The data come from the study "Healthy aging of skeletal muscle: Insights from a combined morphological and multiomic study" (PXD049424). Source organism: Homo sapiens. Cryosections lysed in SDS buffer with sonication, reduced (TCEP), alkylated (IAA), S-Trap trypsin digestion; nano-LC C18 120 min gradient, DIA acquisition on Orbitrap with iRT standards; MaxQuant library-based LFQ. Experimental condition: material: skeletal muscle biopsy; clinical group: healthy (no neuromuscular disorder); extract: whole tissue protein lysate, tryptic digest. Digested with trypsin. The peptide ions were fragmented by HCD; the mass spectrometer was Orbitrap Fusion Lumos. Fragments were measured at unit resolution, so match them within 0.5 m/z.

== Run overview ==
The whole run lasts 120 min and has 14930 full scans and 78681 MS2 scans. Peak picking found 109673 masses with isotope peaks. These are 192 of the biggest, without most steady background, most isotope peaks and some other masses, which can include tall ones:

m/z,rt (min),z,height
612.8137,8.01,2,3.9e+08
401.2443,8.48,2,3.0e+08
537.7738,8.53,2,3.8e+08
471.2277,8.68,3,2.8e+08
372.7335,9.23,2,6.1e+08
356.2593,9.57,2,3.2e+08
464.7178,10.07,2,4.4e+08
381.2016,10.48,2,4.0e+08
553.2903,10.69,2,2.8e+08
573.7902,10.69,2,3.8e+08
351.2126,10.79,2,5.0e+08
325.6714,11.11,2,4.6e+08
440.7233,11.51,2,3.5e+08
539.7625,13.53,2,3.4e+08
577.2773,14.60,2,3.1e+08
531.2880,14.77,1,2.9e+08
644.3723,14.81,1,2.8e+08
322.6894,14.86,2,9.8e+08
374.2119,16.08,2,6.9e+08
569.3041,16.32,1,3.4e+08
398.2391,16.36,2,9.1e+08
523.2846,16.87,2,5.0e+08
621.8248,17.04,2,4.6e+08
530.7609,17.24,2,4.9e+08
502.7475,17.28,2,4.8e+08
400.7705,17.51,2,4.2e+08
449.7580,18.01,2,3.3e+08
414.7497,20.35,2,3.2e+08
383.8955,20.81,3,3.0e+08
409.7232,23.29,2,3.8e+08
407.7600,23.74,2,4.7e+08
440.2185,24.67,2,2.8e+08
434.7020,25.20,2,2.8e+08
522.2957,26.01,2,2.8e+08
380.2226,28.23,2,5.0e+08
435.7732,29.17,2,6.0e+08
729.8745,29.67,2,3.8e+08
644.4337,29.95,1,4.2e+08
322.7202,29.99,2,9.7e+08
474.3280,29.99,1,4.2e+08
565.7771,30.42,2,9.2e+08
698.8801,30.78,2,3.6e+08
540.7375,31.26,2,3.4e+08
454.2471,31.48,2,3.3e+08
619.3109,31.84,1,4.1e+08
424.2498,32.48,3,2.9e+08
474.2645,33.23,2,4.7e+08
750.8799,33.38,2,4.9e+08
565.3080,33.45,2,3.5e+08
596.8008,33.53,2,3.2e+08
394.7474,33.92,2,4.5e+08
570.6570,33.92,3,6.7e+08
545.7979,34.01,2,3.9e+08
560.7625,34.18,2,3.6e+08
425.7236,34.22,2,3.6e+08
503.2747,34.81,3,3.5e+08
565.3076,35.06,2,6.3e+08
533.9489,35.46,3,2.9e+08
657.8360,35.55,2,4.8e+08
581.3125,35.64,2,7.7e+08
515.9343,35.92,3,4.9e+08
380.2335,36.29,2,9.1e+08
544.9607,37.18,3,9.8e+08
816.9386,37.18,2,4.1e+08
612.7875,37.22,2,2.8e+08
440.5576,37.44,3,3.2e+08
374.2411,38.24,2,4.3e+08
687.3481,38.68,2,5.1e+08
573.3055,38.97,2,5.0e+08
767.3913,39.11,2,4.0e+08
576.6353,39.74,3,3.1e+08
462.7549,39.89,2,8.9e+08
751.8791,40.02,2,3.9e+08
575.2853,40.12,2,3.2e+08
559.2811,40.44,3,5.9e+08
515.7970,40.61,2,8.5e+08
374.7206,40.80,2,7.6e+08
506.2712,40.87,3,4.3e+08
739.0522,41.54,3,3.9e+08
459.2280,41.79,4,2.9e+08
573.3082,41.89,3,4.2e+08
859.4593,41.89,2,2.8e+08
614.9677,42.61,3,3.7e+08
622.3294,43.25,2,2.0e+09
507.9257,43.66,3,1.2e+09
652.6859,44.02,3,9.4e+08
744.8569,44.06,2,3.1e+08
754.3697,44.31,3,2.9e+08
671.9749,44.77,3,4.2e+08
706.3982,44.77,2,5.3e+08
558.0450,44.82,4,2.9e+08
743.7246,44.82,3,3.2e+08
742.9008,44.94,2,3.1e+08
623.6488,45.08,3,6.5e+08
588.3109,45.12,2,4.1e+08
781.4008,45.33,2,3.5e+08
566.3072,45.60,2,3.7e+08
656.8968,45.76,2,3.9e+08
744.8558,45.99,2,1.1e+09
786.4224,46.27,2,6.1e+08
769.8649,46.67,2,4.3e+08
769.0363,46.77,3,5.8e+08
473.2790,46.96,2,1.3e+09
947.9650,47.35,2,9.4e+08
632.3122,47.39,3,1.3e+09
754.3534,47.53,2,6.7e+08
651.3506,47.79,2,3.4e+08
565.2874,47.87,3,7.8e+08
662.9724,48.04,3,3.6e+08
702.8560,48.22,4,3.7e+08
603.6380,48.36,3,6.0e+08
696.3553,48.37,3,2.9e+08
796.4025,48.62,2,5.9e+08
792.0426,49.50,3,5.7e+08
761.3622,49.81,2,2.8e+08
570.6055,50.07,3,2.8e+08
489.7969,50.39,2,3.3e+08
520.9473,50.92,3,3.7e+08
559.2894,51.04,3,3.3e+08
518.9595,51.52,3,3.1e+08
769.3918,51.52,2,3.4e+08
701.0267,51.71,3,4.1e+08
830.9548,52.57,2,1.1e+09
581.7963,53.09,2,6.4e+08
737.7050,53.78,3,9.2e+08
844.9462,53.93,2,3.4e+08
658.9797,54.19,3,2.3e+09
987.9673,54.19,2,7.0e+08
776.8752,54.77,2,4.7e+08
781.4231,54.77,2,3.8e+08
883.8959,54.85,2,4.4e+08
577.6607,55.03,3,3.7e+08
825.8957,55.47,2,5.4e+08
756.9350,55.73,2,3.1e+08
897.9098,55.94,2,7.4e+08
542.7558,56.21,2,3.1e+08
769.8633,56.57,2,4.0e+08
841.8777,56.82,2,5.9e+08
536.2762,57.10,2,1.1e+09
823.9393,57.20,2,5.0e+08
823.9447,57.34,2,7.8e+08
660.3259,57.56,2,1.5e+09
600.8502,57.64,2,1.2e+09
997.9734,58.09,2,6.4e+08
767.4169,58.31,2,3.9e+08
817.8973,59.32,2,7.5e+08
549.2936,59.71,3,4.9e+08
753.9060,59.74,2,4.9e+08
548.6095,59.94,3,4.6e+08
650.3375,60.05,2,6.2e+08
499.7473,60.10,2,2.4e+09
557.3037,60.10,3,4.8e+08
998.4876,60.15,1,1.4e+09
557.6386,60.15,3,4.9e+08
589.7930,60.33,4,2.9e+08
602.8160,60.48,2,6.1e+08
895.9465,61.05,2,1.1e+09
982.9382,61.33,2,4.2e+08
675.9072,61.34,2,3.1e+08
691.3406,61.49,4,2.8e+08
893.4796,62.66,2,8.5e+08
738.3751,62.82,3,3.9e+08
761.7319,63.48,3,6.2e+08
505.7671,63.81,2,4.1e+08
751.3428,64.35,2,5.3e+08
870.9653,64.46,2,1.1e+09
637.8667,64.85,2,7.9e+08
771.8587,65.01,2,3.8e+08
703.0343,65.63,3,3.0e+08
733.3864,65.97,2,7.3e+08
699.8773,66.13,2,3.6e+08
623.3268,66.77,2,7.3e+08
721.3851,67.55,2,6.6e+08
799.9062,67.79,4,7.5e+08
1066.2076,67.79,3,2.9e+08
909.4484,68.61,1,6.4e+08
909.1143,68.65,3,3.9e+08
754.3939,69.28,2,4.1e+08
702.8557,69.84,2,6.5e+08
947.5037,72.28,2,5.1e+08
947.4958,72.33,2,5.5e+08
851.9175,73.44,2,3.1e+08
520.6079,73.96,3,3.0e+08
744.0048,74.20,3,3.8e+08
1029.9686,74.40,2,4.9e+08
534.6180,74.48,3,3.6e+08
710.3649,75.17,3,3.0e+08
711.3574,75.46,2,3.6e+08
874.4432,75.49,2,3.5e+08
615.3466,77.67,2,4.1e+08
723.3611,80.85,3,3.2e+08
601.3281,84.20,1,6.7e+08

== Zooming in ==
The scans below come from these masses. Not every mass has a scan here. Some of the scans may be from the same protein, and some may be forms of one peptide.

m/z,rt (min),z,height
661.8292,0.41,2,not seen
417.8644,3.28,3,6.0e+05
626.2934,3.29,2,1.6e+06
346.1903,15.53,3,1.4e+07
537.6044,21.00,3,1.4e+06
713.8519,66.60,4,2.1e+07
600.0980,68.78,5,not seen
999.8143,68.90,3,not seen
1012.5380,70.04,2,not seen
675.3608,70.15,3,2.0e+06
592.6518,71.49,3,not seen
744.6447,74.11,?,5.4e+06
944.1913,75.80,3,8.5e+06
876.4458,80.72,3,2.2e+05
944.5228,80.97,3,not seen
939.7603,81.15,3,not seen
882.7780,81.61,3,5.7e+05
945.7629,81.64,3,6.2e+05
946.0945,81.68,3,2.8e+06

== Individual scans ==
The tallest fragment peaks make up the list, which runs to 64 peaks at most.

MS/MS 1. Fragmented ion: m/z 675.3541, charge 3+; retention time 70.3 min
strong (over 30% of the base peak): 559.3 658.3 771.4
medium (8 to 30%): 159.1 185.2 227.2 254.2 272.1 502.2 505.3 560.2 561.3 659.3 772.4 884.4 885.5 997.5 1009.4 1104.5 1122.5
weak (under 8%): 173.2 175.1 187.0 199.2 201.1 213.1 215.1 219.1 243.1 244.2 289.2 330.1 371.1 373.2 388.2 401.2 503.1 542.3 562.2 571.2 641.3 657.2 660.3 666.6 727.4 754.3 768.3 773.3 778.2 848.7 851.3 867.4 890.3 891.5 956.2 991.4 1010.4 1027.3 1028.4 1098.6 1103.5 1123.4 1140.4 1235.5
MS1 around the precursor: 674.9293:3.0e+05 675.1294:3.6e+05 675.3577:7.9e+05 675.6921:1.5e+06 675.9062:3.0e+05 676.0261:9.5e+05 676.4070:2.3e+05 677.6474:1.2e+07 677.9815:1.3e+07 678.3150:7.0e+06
Peptide: ASIESTSSYTLLIVGNVNR, probability 0.90
Fragment annotation: 175.1 [y(1)] | 289.2 [y(2)] | 388.2 [y(3)] | 502.2 [y(4)] | 559.3 [y(5)] | 658.3 [y(6)] | 771.4 [y(7)] | 884.4 [y(8)] | 997.5 [y(9)] | 1098.6 [y(10)] | 159.1 [b(2)] | 272.1 [b(3)] | 401.2 [b(4)] | 1027.3 [b(10)] | 1140.4 [b(11)] | 542.3 [y(5)-NH3] | 641.3 [y(6)-NH3] | 254.2 [b(3)-H2O] | 1009.4 [b(10)-H2O] | 505.3 [b(10)-H2O^2] | 1122.5 [b(11)-H2O] | 503.1 [y(4) isotope] | 560.2 [y(5) isotope] | 659.3 [y(6) isotope] | 772.4 [y(7) isotope] | 885.5 [y(8) isotope] | 1010.4 [b(10)-H2O isotope] | 1028.4 [b(10) isotope] | 1123.4 [b(11)-H2O isotope]

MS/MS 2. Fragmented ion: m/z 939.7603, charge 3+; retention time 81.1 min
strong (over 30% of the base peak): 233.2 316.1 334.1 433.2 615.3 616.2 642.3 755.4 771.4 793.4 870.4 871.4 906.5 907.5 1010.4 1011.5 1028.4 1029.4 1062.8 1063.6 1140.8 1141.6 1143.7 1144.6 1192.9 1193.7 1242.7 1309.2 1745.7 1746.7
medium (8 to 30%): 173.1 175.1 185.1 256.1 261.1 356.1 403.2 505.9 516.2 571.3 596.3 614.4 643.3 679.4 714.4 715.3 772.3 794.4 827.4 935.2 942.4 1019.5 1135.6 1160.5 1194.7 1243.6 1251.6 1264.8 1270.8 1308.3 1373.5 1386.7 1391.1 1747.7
Peptide: DSMVVC(+57.02)WGHPDSD(-18.01)GGSEIINYIVER, probability 0.25 / DSMVVC(+57.02)WGHPD(-18.01)SDGGSEIINYIVER, probability 0.20 / DSMVVC(+57.02)WGHPDSDGGSE(-18.01)IINYIVER, probability 0.20 / DSMVVC(+57.02)WGHPDSDGGS(-18.01)EIINYIVER, probability 0.15 / other, probability 0.20
The fragments leave the site open.
Fragment annotation, assuming the first: 175.1 [y(1)] | 403.2 [y(3)] | 516.2 [y(4)] | 679.4 [y(5)] | 793.4 [y(6)] | 906.5 [y(7)] | 1019.5 [y(8)] | 942.4 [y(17)^2] | 1143.7 [y(20)^2] | 1192.9 [y(21)^2] | 1242.7 [y(22)^2] | 1308.3 [y(23)^2] | 334.1 [b(3)] | 433.2 [b(4)] | 185.1 [b(2)-H2O] | 316.1 [b(3)-H2O] | 794.4 [y(6) isotope] | 907.5 [y(7) isotope]

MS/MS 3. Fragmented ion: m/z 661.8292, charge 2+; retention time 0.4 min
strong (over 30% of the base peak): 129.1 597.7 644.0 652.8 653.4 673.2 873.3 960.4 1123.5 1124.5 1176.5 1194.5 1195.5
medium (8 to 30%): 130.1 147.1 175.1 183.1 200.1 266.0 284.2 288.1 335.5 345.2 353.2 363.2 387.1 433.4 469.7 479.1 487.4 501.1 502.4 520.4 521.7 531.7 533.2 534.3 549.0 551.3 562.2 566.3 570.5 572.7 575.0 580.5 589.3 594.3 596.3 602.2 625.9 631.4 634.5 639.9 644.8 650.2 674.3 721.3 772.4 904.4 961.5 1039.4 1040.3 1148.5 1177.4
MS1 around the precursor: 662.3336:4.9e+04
Peptide: KAYSTVATNCHK, probability 0.99
Fragment annotation: 147.1 [y(1)] | 284.2 [y(2)] | 387.1 [y(3)] | 501.1 [y(4)] | 602.2 [y(5)] | 673.2 [y(6)] | 772.4 [y(7)] | 873.3 [y(8)] | 960.4 [y(9)] | 1123.5 [y(10)] | 562.2 [y(10)^2] | 1194.5 [y(11)] | 597.7 [y(11)^2] | 200.1 [b(2)] | 363.2 [b(3)] | 551.3 [b(5)] | 650.2 [b(6)] | 721.3 [b(7)] | 1039.4 [b(10)] | 1176.5 [b(11)] | 129.1 [y(1)-H2O] | 183.1 [b(2)-NH3] | 345.2 [b(3)-H2O] | 533.2 [b(5)-H2O] | 1148.5 [a(11)] | 652.8 [parent-H2O^2] | 674.3 [y(6) isotope] | 961.5 [y(9) isotope] | 1124.5 [y(10) isotope] | 1177.4 [b(11) isotope] | 1195.5 [y(11) isotope]

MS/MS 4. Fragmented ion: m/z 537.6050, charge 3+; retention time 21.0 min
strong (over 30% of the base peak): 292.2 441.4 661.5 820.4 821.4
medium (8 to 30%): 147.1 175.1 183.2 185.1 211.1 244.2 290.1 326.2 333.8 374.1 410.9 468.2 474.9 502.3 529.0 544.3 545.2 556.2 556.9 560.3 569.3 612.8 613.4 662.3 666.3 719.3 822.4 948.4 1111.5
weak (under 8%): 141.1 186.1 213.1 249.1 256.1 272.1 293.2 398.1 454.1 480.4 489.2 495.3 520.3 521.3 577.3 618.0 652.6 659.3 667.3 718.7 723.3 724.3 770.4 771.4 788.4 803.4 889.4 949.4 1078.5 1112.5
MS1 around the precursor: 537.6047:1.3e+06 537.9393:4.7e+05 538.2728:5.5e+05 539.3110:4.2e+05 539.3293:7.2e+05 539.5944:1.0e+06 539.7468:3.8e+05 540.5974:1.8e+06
Peptide: ACDPIYKPGPPNNPK, probability 0.99
Fragment annotation: 147.1 [y(1)] | 244.2 [y(2)] | 569.3 [y(5)] | 666.3 [y(6)] | 333.8 [y(6)^2] | 723.3 [y(7)] | 820.4 [y(8)] | 410.9 [y(8)^2] | 948.4 [y(9)] | 474.9 [y(9)^2] | 1111.5 [y(10)] | 556.2 [y(10)^2] | 612.8 [y(11)^2] | 661.5 [y(12)^2] | 441.4 [y(12)^3] | 719.3 [y(13)^2] | 770.4 [y(14)^2] | 175.1 [b(2)] | 290.1 [b(3)] | 803.4 [y(8)-NH3] | 272.1 [b(3)-H2O] | 667.3 [y(6) isotope] | 724.3 [y(7) isotope] | 821.4 [y(8) isotope] | 949.4 [y(9) isotope] | 1112.5 [y(10) isotope]

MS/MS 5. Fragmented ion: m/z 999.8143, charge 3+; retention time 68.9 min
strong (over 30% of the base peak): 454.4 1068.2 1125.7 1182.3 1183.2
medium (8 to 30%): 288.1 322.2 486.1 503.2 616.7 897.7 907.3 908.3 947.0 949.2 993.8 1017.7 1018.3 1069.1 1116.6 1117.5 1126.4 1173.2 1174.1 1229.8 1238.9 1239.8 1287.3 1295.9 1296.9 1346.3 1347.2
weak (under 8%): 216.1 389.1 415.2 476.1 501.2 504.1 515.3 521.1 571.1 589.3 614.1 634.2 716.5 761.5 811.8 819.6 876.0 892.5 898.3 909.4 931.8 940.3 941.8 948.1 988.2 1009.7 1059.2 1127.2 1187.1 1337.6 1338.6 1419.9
Peptide: ASFTNIIDTHFEVTGLVEDHRYEFR picked at isotope +1, probability 0.35 / other, probability 0.65
Fragment annotation: 322.2 [y(2)] | 907.3 [y(6)] | 454.4 [y(6)^2] | 761.5 [y(12)^2] | 949.2 [y(15)^2] | 1017.7 [y(16)^2] | 1068.2 [y(17)^2] | 1125.7 [y(18)^2] | 1182.3 [y(19)^2] | 1238.9 [y(20)^2] | 1295.9 [y(21)^2] | 1346.3 [y(22)^2] | 1419.9 [y(23)^2] | 947.0 [y(23)^3] | 521.1 [b(5)] | 634.2 [b(6)] | 988.2 [b(18)^2] | 1116.6 [y(18)-H2O^2] | 1173.2 [y(19)-H2O^2] | 288.1 [b(3)-H2O] | 389.1 [b(4)-H2O] | 503.2 [b(5)-H2O] | 993.8 [parent-H2O^3] | 908.3 [y(6) isotope]

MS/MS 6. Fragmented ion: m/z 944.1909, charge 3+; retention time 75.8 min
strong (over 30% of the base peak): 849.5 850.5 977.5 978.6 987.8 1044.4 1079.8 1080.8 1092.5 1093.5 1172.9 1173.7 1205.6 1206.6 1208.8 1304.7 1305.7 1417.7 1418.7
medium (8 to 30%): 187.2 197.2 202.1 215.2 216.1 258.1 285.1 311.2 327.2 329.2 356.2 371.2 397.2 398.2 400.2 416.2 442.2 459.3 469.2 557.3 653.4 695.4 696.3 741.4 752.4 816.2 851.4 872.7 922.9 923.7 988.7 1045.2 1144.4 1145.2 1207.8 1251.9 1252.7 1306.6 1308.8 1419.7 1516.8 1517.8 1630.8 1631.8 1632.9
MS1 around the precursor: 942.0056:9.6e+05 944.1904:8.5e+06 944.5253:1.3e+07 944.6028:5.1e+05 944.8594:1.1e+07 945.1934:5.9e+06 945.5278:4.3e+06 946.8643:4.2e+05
Peptide: LTNSAGEAIETLNVIVLDKPGPPTGPVK, probability 0.99
Fragment annotation: 400.2 [y(4)] | 695.4 [y(7)] | 752.4 [y(8)] | 849.5 [y(9)] | 977.5 [y(10)] | 1092.5 [y(11)] | 1205.6 [y(12)] | 1304.7 [y(13)] | 1417.7 [y(14)] | 1516.8 [y(15)] | 1630.8 [y(16)] | 816.2 [y(16)^2] | 922.9 [y(18)^2] | 987.8 [y(19)^2] | 1044.4 [y(20)^2] | 1079.8 [y(21)^2] | 1144.4 [y(22)^2] | 1172.9 [y(23)^2] | 1251.9 [y(25)^2] | 1308.8 [y(26)^2] | 215.2 [b(2)] | 329.2 [b(3)] | 416.2 [b(4)] | 398.2 [b(4)-H2O] | 469.2 [b(5)-H2O] | 187.2 [a(2)] | 459.3 [a(5)] | 872.7 [y(17)^2 or y(26)^3] | 850.5 [y(9) isotope] | 1093.5 [y(11) isotope] | 1206.6 [y(12) isotope] | 1305.7 [y(13) isotope] | 1418.7 [y(14) isotope] | 1517.8 [y(15) isotope] | 1631.8 [y(16) isotope]

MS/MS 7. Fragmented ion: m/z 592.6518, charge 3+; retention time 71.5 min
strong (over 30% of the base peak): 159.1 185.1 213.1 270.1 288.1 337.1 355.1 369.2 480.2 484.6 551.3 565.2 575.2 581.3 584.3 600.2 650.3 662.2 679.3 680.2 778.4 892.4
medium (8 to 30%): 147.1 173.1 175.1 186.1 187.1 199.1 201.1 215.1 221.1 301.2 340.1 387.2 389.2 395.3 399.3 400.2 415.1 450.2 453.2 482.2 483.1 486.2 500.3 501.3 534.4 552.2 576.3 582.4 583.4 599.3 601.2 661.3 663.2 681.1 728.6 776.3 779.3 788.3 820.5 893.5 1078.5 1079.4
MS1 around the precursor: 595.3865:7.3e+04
Peptide: LVWTVVDANVQTLSCK, probability 0.99
Fragment annotation: 147.1 [y(1)] | 337.1 [y(3)] | 450.2 [y(4)] | 551.3 [y(5)] | 679.3 [y(6)] | 778.4 [y(7)] | 892.4 [y(8)] | 1078.5 [y(10)] | 213.1 [b(2)] | 399.3 [b(3)] | 500.3 [b(4)] | 599.3 [b(5)] | 661.3 [y(6)-H2O] | 581.3 [b(5)-H2O] | 185.1 [a(2)] | 482.2 [y(9)^2 or b(4)-H2O] | 159.1 [imm W] | 552.2 [y(5) isotope] | 582.4 [b(5)-H2O isotope] | 893.5 [y(8) isotope]

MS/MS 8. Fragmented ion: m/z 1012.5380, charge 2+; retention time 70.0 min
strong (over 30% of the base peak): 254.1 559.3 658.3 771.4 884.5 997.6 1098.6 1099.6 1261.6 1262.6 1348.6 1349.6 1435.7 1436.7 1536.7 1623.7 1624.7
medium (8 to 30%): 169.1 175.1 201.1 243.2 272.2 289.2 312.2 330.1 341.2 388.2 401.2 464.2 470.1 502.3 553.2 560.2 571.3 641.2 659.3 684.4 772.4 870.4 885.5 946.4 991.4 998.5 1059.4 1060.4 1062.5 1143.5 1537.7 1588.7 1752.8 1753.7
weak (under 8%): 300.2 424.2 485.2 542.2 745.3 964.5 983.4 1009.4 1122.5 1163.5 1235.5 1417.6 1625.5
Same neutral mass as scan 1, in a different charge state and at about the same time. Recurring here: that scan's y(3), y(4), y(5), y(6), y(7), y(8), y(9) and y(10).
Peptide: ASIESTSSYTLLIVGNVNR, probability 0.99
Fragment annotation: 175.1 [y(1)] | 289.2 [y(2)] | 388.2 [y(3)] | 502.3 [y(4)] | 559.3 [y(5)] | 658.3 [y(6)] | 771.4 [y(7)] | 884.5 [y(8)] | 997.6 [y(9)] | 1098.6 [y(10)] | 1261.6 [y(11)] | 1348.6 [y(12)] | 1435.7 [y(13)] | 1536.7 [y(14)] | 1623.7 [y(15)] | 1752.8 [y(16)] | 272.2 [b(3)] | 401.2 [b(4)] | 485.2 [y(4)-NH3] | 542.2 [y(5)-NH3] | 1417.6 [y(13)-H2O] | 254.1 [b(3)-H2O] | 470.1 [b(5)-H2O] | 571.3 [b(6)-H2O] | 745.3 [b(8)-H2O] | 1009.4 [b(10)-H2O] | 1122.5 [b(11)-H2O] | 1235.5 [b(12)-H2O] | 560.2 [y(5) isotope] | 659.3 [y(6) isotope] | 772.4 [y(7) isotope] | 885.5 [y(8) isotope] | 998.5 [y(9) isotope] | 1099.6 [y(10) isotope] | 1262.6 [y(11) isotope] | 1349.6 [y(12) isotope] | 1436.7 [y(13) isotope] | 1537.7 [y(14) isotope] | 1624.7 [y(15) isotope] | 1753.7 [y(16) isotope]

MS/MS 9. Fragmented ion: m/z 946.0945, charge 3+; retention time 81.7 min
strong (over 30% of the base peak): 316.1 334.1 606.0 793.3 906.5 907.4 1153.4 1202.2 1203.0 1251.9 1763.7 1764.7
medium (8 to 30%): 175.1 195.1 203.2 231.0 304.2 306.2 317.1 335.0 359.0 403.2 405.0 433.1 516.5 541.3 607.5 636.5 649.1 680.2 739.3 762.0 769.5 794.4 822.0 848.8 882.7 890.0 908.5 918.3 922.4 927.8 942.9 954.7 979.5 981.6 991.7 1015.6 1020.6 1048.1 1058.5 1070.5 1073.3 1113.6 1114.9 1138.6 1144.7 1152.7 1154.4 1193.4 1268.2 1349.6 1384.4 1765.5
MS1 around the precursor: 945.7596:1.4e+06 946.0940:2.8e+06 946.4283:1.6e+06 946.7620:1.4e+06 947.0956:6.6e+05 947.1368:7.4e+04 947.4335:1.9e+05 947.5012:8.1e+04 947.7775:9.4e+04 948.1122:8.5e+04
Peptide: DSMVVC(+57.02)WGHPDSDGGSEIINYIVER picked at isotope +1, probability 0.80 / other, probability 0.20
Fragment annotation: 175.1 [y(1)] | 304.2 [y(2)] | 403.2 [y(3)] | 516.5 [y(4)] | 793.3 [y(6)] | 906.5 [y(7)] | 1349.6 [y(12)] | 1763.7 [y(16)] | 882.7 [y(16)^2] | 979.5 [y(18)^2] | 1152.7 [y(20)^2] | 1202.2 [y(21)^2] | 1251.9 [y(22)^2] | 203.2 [b(2)] | 334.1 [b(3)] | 433.1 [b(4)] | 316.1 [b(3)-H2O] | 306.2 [a(3)] | 794.4 [y(6) isotope] | 907.4 [y(7) isotope] | 1764.7 [y(16) isotope]

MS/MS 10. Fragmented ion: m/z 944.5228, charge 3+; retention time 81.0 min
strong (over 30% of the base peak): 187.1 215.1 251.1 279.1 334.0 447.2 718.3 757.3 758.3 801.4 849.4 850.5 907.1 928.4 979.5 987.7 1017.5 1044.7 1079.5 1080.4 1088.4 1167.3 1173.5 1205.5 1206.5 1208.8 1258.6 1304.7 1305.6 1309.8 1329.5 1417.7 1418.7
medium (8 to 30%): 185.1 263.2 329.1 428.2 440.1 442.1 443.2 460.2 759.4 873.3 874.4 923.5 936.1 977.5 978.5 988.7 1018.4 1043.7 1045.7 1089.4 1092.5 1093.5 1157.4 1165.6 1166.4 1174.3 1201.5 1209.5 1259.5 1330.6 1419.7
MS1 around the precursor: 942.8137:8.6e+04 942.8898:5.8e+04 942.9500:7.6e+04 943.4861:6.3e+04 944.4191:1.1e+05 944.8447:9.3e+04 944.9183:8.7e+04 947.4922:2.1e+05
Peptide: LTNSAGEAIETLN(+0.98)VIVLDKPGPPTGPVK, probability 0.45 / LTNSAGEAIETLNVIVLDKPGPPTGPVK picked at isotope +1, probability 0.05 / other, probability 0.50
The 1 Da shift has two readings: isotope or deamidation.
Fragment annotation, assuming the first: 251.1 [y(5)^2] | 849.4 [y(9)] | 977.5 [y(10)] | 1092.5 [y(11)] | 1205.5 [y(12)] | 1304.7 [y(13)] | 1417.7 [y(14)] | 923.5 [y(18)^2] | 1044.7 [y(20)^2] | 1173.5 [y(23)^2] | 1208.8 [y(24)^2] | 907.1 [y(27)^3] | 215.1 [b(2)] | 329.1 [b(3)] | 928.4 [b(18)^2] | 1166.4 [b(23)^2] | 187.1 [a(2)] | 873.3 [y(17)^2 or y(26)^3] | 850.5 [y(9) isotope]

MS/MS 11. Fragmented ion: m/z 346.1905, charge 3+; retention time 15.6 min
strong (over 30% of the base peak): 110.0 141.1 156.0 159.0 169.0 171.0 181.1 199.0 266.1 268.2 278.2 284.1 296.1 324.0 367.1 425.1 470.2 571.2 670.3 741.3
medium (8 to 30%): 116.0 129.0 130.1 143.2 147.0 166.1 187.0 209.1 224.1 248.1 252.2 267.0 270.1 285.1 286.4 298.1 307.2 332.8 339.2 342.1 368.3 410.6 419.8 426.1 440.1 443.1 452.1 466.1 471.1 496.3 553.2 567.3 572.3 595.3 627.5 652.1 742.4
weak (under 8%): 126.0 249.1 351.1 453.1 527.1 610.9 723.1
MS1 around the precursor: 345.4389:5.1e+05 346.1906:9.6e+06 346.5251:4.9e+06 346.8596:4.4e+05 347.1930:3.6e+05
Peptide: PTPAVTWHK, probability 0.99
Fragment annotation: 147.0 [y(1)] | 284.1 [y(2)] | 470.2 [y(3)] | 571.2 [y(4)] | 286.4 [y(4)^2] | 670.3 [y(5)] | 741.3 [y(6)] | 419.8 [y(7)^2] | 199.0 [b(2)] | 296.1 [b(3)] | 367.1 [b(4)] | 466.1 [b(5)] | 567.3 [b(6)] | 129.0 [y(1)-H2O] | 266.1 [y(2)-H2O] | 452.1 [y(3)-H2O] | 171.0 [a(2)] | 268.2 [a(3)] | 110.0 [imm H] | 159.0 [imm W] | 368.3 [b(4) isotope] | 471.1 [y(3) isotope] | 572.3 [y(4) isotope] | 742.4 [y(6) isotope]

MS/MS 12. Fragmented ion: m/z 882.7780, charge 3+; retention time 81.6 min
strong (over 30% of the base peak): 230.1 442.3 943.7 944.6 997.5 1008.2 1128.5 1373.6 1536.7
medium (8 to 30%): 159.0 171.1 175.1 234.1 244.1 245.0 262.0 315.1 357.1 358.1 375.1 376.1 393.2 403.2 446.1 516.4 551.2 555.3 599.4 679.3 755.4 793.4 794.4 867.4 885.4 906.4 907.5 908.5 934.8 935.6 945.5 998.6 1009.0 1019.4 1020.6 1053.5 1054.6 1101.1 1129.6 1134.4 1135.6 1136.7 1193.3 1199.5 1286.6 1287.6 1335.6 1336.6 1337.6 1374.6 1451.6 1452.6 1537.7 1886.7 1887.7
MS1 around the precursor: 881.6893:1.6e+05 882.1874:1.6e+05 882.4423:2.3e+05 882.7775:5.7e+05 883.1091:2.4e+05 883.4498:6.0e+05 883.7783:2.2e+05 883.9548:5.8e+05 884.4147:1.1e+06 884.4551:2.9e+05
Peptide: C(+57.02)TLAWKPPLQDGGSDIIN(+0.98)YIVER, probability 0.85 / C(+57.02)TLAWKPPLQ(+0.98)DGGSDIINYIVER, probability 0.05
The fragments leave the site open.
Fragment annotation, assuming the first: 175.1 [y(1)] | 403.2 [y(3)] | 516.4 [y(4)] | 679.3 [y(5)] | 794.4 [y(6)] | 1020.6 [y(8)] | 1135.6 [y(9)] | 1336.6 [y(12)] | 1451.6 [y(13)] | 943.7 [y(17)^2] | 1008.2 [y(18)^2] | 1101.1 [y(19)^2] | 1136.7 [y(20)^2] | 1193.3 [y(21)^2] | 262.0 [b(2)] | 375.1 [b(3)] | 446.1 [b(4)] | 244.1 [b(2)-H2O] | 357.1 [b(3)-H2O] | 234.1 [a(2)] | 159.0 [imm W] | 1337.6 [y(12) isotope] | 1452.6 [y(13) isotope]

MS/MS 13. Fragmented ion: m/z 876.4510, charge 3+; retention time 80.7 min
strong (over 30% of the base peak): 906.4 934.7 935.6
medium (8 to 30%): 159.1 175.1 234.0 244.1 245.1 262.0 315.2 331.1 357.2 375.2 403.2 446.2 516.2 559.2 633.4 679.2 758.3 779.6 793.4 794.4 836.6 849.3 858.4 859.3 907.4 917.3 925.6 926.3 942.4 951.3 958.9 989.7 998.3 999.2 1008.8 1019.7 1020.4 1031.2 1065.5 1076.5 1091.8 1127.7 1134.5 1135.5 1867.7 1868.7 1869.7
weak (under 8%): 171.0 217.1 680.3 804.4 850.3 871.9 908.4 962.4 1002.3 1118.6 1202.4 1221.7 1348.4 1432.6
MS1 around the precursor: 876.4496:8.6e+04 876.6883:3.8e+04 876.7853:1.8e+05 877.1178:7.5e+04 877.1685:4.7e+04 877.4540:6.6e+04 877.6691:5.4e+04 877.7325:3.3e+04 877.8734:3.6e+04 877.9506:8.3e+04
Relative to scan 12, the neutral mass is about 18.98 Da lighter. Shared peaks include that scan's b(2), b(3), b(4), y(1), y(3), y(4) and y(5). Moved by the same mass, divided by the ion's charge: that scan's y(13) to 1432.6, y(17)^2 to 934.7, y(18)^2 to 998.3, y(19)^2 to 1091.8.
Peptide: C(+57.02)TLAWKPPLQD(-18.01)GGSDIINYIVER, probability 0.75 / other, probability 0.25
Fragment annotation: 175.1 [y(1)] | 403.2 [y(3)] | 516.2 [y(4)] | 679.2 [y(5)] | 793.4 [y(6)] | 906.4 [y(7)] | 1019.7 [y(8)] | 1134.5 [y(9)] | 1221.7 [y(10)] | 1432.6 [y(13)] | 934.7 [y(17)^2] | 998.3 [y(18)^2] | 1091.8 [y(19)^2] | 262.0 [b(2)] | 375.2 [b(3)] | 446.2 [b(4)] | 925.6 [y(17)-H2O^2] | 989.7 [y(18)-H2O^2] | 244.1 [b(2)-H2O] | 357.2 [b(3)-H2O] | 234.0 [a(2)] | 159.1 [imm W] | 794.4 [y(6) isotope]

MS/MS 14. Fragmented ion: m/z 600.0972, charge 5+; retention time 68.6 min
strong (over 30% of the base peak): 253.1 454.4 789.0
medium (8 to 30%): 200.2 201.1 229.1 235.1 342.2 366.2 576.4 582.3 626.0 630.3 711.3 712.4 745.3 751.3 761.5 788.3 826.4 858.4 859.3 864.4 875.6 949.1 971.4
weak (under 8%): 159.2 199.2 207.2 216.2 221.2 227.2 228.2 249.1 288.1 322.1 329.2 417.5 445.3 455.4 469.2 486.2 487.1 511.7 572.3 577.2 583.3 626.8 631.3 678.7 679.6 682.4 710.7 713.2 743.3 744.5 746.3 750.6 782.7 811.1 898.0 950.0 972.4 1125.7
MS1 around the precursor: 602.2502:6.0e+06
Peptide: ASFTNIIDTHFEVTGLVEDHRYEFR, probability 0.99
Fragment annotation: 322.1 [y(2)] | 454.4 [y(6)^2] | 511.7 [y(7)^2] | 576.4 [y(8)^2] | 626.0 [y(9)^2] | 682.4 [y(10)^2] | 761.5 [y(12)^2] | 811.1 [y(13)^2] | 875.6 [y(14)^2] | 949.1 [y(15)^2] | 1125.7 [y(18)^2] | 826.4 [y(20)^3] | 864.4 [y(21)^3] | 159.2 [b(2)] | 789.0 [b(14)^2] | 288.1 [b(3)-H2O]

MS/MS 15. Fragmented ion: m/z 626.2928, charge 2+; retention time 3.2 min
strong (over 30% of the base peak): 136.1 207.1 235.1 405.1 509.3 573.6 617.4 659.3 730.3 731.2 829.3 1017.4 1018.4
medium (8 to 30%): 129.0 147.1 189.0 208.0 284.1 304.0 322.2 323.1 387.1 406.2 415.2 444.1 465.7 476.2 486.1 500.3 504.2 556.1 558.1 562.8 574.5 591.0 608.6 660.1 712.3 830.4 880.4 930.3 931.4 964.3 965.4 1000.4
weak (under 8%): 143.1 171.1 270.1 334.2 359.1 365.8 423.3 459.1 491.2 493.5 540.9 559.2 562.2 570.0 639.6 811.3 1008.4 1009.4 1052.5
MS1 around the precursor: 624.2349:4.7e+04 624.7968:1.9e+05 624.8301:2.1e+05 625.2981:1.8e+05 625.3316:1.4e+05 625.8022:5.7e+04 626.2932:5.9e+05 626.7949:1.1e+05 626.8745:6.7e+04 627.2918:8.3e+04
Peptide: AYSTVATNC(+57.02)HK, probability 0.99
Fragment annotation: 147.1 [y(1)] | 284.1 [y(2)] | 444.1 [y(3)] | 558.1 [y(4)] | 659.3 [y(5)] | 730.3 [y(6)] | 365.8 [y(6)^2] | 829.3 [y(7)] | 415.2 [y(7)^2] | 930.3 [y(8)] | 465.7 [y(8)^2] | 1017.4 [y(9)] | 509.3 [y(9)^2] | 235.1 [b(2)] | 322.2 [b(3)] | 129.0 [y(1)-H2O] | 712.3 [y(6)-H2O] | 811.3 [y(7)-H2O] | 1000.4 [y(9)-NH3] | 500.3 [y(9)-H2O^2] | 304.0 [b(3)-H2O] | 405.1 [b(4)-H2O] | 504.2 [b(5)-H2O] | 207.1 [a(2)] | 617.4 [parent-H2O^2] | 136.1 [imm Y] | 406.2 [b(4)-H2O isotope] | 559.2 [y(4) isotope] | 660.1 [y(5) isotope] | 731.2 [y(6) isotope] | 830.4 [y(7) isotope] | 931.4 [y(8) isotope] | 1018.4 [y(9) isotope]

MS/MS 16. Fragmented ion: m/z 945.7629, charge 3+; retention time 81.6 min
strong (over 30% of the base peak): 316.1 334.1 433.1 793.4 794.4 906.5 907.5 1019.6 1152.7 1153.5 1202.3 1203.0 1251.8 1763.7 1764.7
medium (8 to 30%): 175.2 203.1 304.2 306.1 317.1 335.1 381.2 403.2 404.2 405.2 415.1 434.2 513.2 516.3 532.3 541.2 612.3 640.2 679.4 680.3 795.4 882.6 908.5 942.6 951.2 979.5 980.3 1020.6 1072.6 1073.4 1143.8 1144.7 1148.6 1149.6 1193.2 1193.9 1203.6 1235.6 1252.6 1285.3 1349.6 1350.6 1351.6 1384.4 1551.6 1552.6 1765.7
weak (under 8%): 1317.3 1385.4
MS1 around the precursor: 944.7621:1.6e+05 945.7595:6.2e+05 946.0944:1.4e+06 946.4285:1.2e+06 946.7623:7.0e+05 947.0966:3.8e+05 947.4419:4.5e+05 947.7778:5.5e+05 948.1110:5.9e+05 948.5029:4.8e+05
Peptide: DSMVVC(+57.02)WGHPDSDGGSEIINYIVER, probability 0.99
Fragment annotation: 175.2 [y(1)] | 304.2 [y(2)] | 403.2 [y(3)] | 516.3 [y(4)] | 679.4 [y(5)] | 793.4 [y(6)] | 906.5 [y(7)] | 1019.6 [y(8)] | 1148.6 [y(9)] | 1235.6 [y(10)] | 1349.6 [y(12)] | 1551.6 [y(14)] | 1763.7 [y(16)] | 882.6 [y(16)^2] | 951.2 [y(17)^2] | 979.5 [y(18)^2] | 1072.6 [y(19)^2] | 1152.7 [y(20)^2] | 1202.3 [y(21)^2] | 1251.8 [y(22)^2] | 1317.3 [y(23)^2] | 203.1 [b(2)] | 334.1 [b(3)] | 433.1 [b(4)] | 532.3 [b(5)] | 1193.2 [y(21)-H2O^2] | 316.1 [b(3)-H2O] | 415.1 [b(4)-H2O] | 306.1 [a(3)] | 405.2 [a(4)] | 404.2 [y(3) isotope] | 434.2 [b(4) isotope] | 680.3 [y(5) isotope] | 794.4 [y(6) isotope] | 907.5 [y(7) isotope] | 1020.6 [y(8) isotope] | 1350.6 [y(12) isotope] | 1552.6 [y(14) isotope] | 1764.7 [y(16) isotope]

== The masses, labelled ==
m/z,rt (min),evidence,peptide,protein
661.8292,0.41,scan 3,KAYSTVATNCHK,TTN
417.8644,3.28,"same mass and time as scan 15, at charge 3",AYSTVATNC(+57.02)HK,TTN
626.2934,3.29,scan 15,AYSTVATNC(+57.02)HK,TTN
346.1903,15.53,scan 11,PTPAVTWHK,TTN
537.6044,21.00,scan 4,ACDPIYKPGPPNNPK,TTN
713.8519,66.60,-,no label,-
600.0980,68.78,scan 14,ASFTNIIDTHFEVTGLVEDHRYEFR,TTN
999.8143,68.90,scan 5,ASFTNIIDTHFEVTGLVEDHRYEFR picked at isotope +1 (only a guess),"TTN, if the peptide is right"
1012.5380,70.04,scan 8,ASIESTSSYTLLIVGNVNR,TTN
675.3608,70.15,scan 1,ASIESTSSYTLLIVGNVNR,TTN
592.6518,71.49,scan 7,LVWTVVDANVQTLSCK,TTN
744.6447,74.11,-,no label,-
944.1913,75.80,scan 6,LTNSAGEAIETLNVIVLDKPGPPTGPVK,TTN
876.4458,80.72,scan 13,C(+57.02)TLAWKPPLQD(-18.01)GGSDIINYIVER (uncertain),"TTN, if the peptide is right"
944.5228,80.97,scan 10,LTNSAGEAIETLN(+0.98)VIVLDKPGPPTGPVK (only a guess),"TTN, if the peptide is right"
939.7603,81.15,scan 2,DSMVVC(+57.02)WGHPDSD(-18.01)GGSEIINYIVER (only a guess),"TTN, if the peptide is right"
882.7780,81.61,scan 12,C(+57.02)TLAWKPPLQDGGSDIIN(+0.98)YIVER (site uncertain),TTN
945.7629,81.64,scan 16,DSMVVC(+57.02)WGHPDSDGGSEIINYIVER,TTN
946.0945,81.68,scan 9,DSMVVC(+57.02)WGHPDSDGGSEIINYIVER picked at isotope +1 (uncertain),"TTN, if the peptide is right"

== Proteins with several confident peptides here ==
- Scans 1, 3, 4, 6, 7, 8, 11, 12, 14, 15 and 16: 10 peptides of Titin (TTN, Q8WZ42). These scans cover residues 22596-22620, 22832-22850, 22923-22934, 23102-23110, 23149-23176, 23415-23439, 23581-23603, 23609-23624 and 23758-23772 of its 34350 residues. Scans 2, 5, 9, 10 and 13 may belong here too.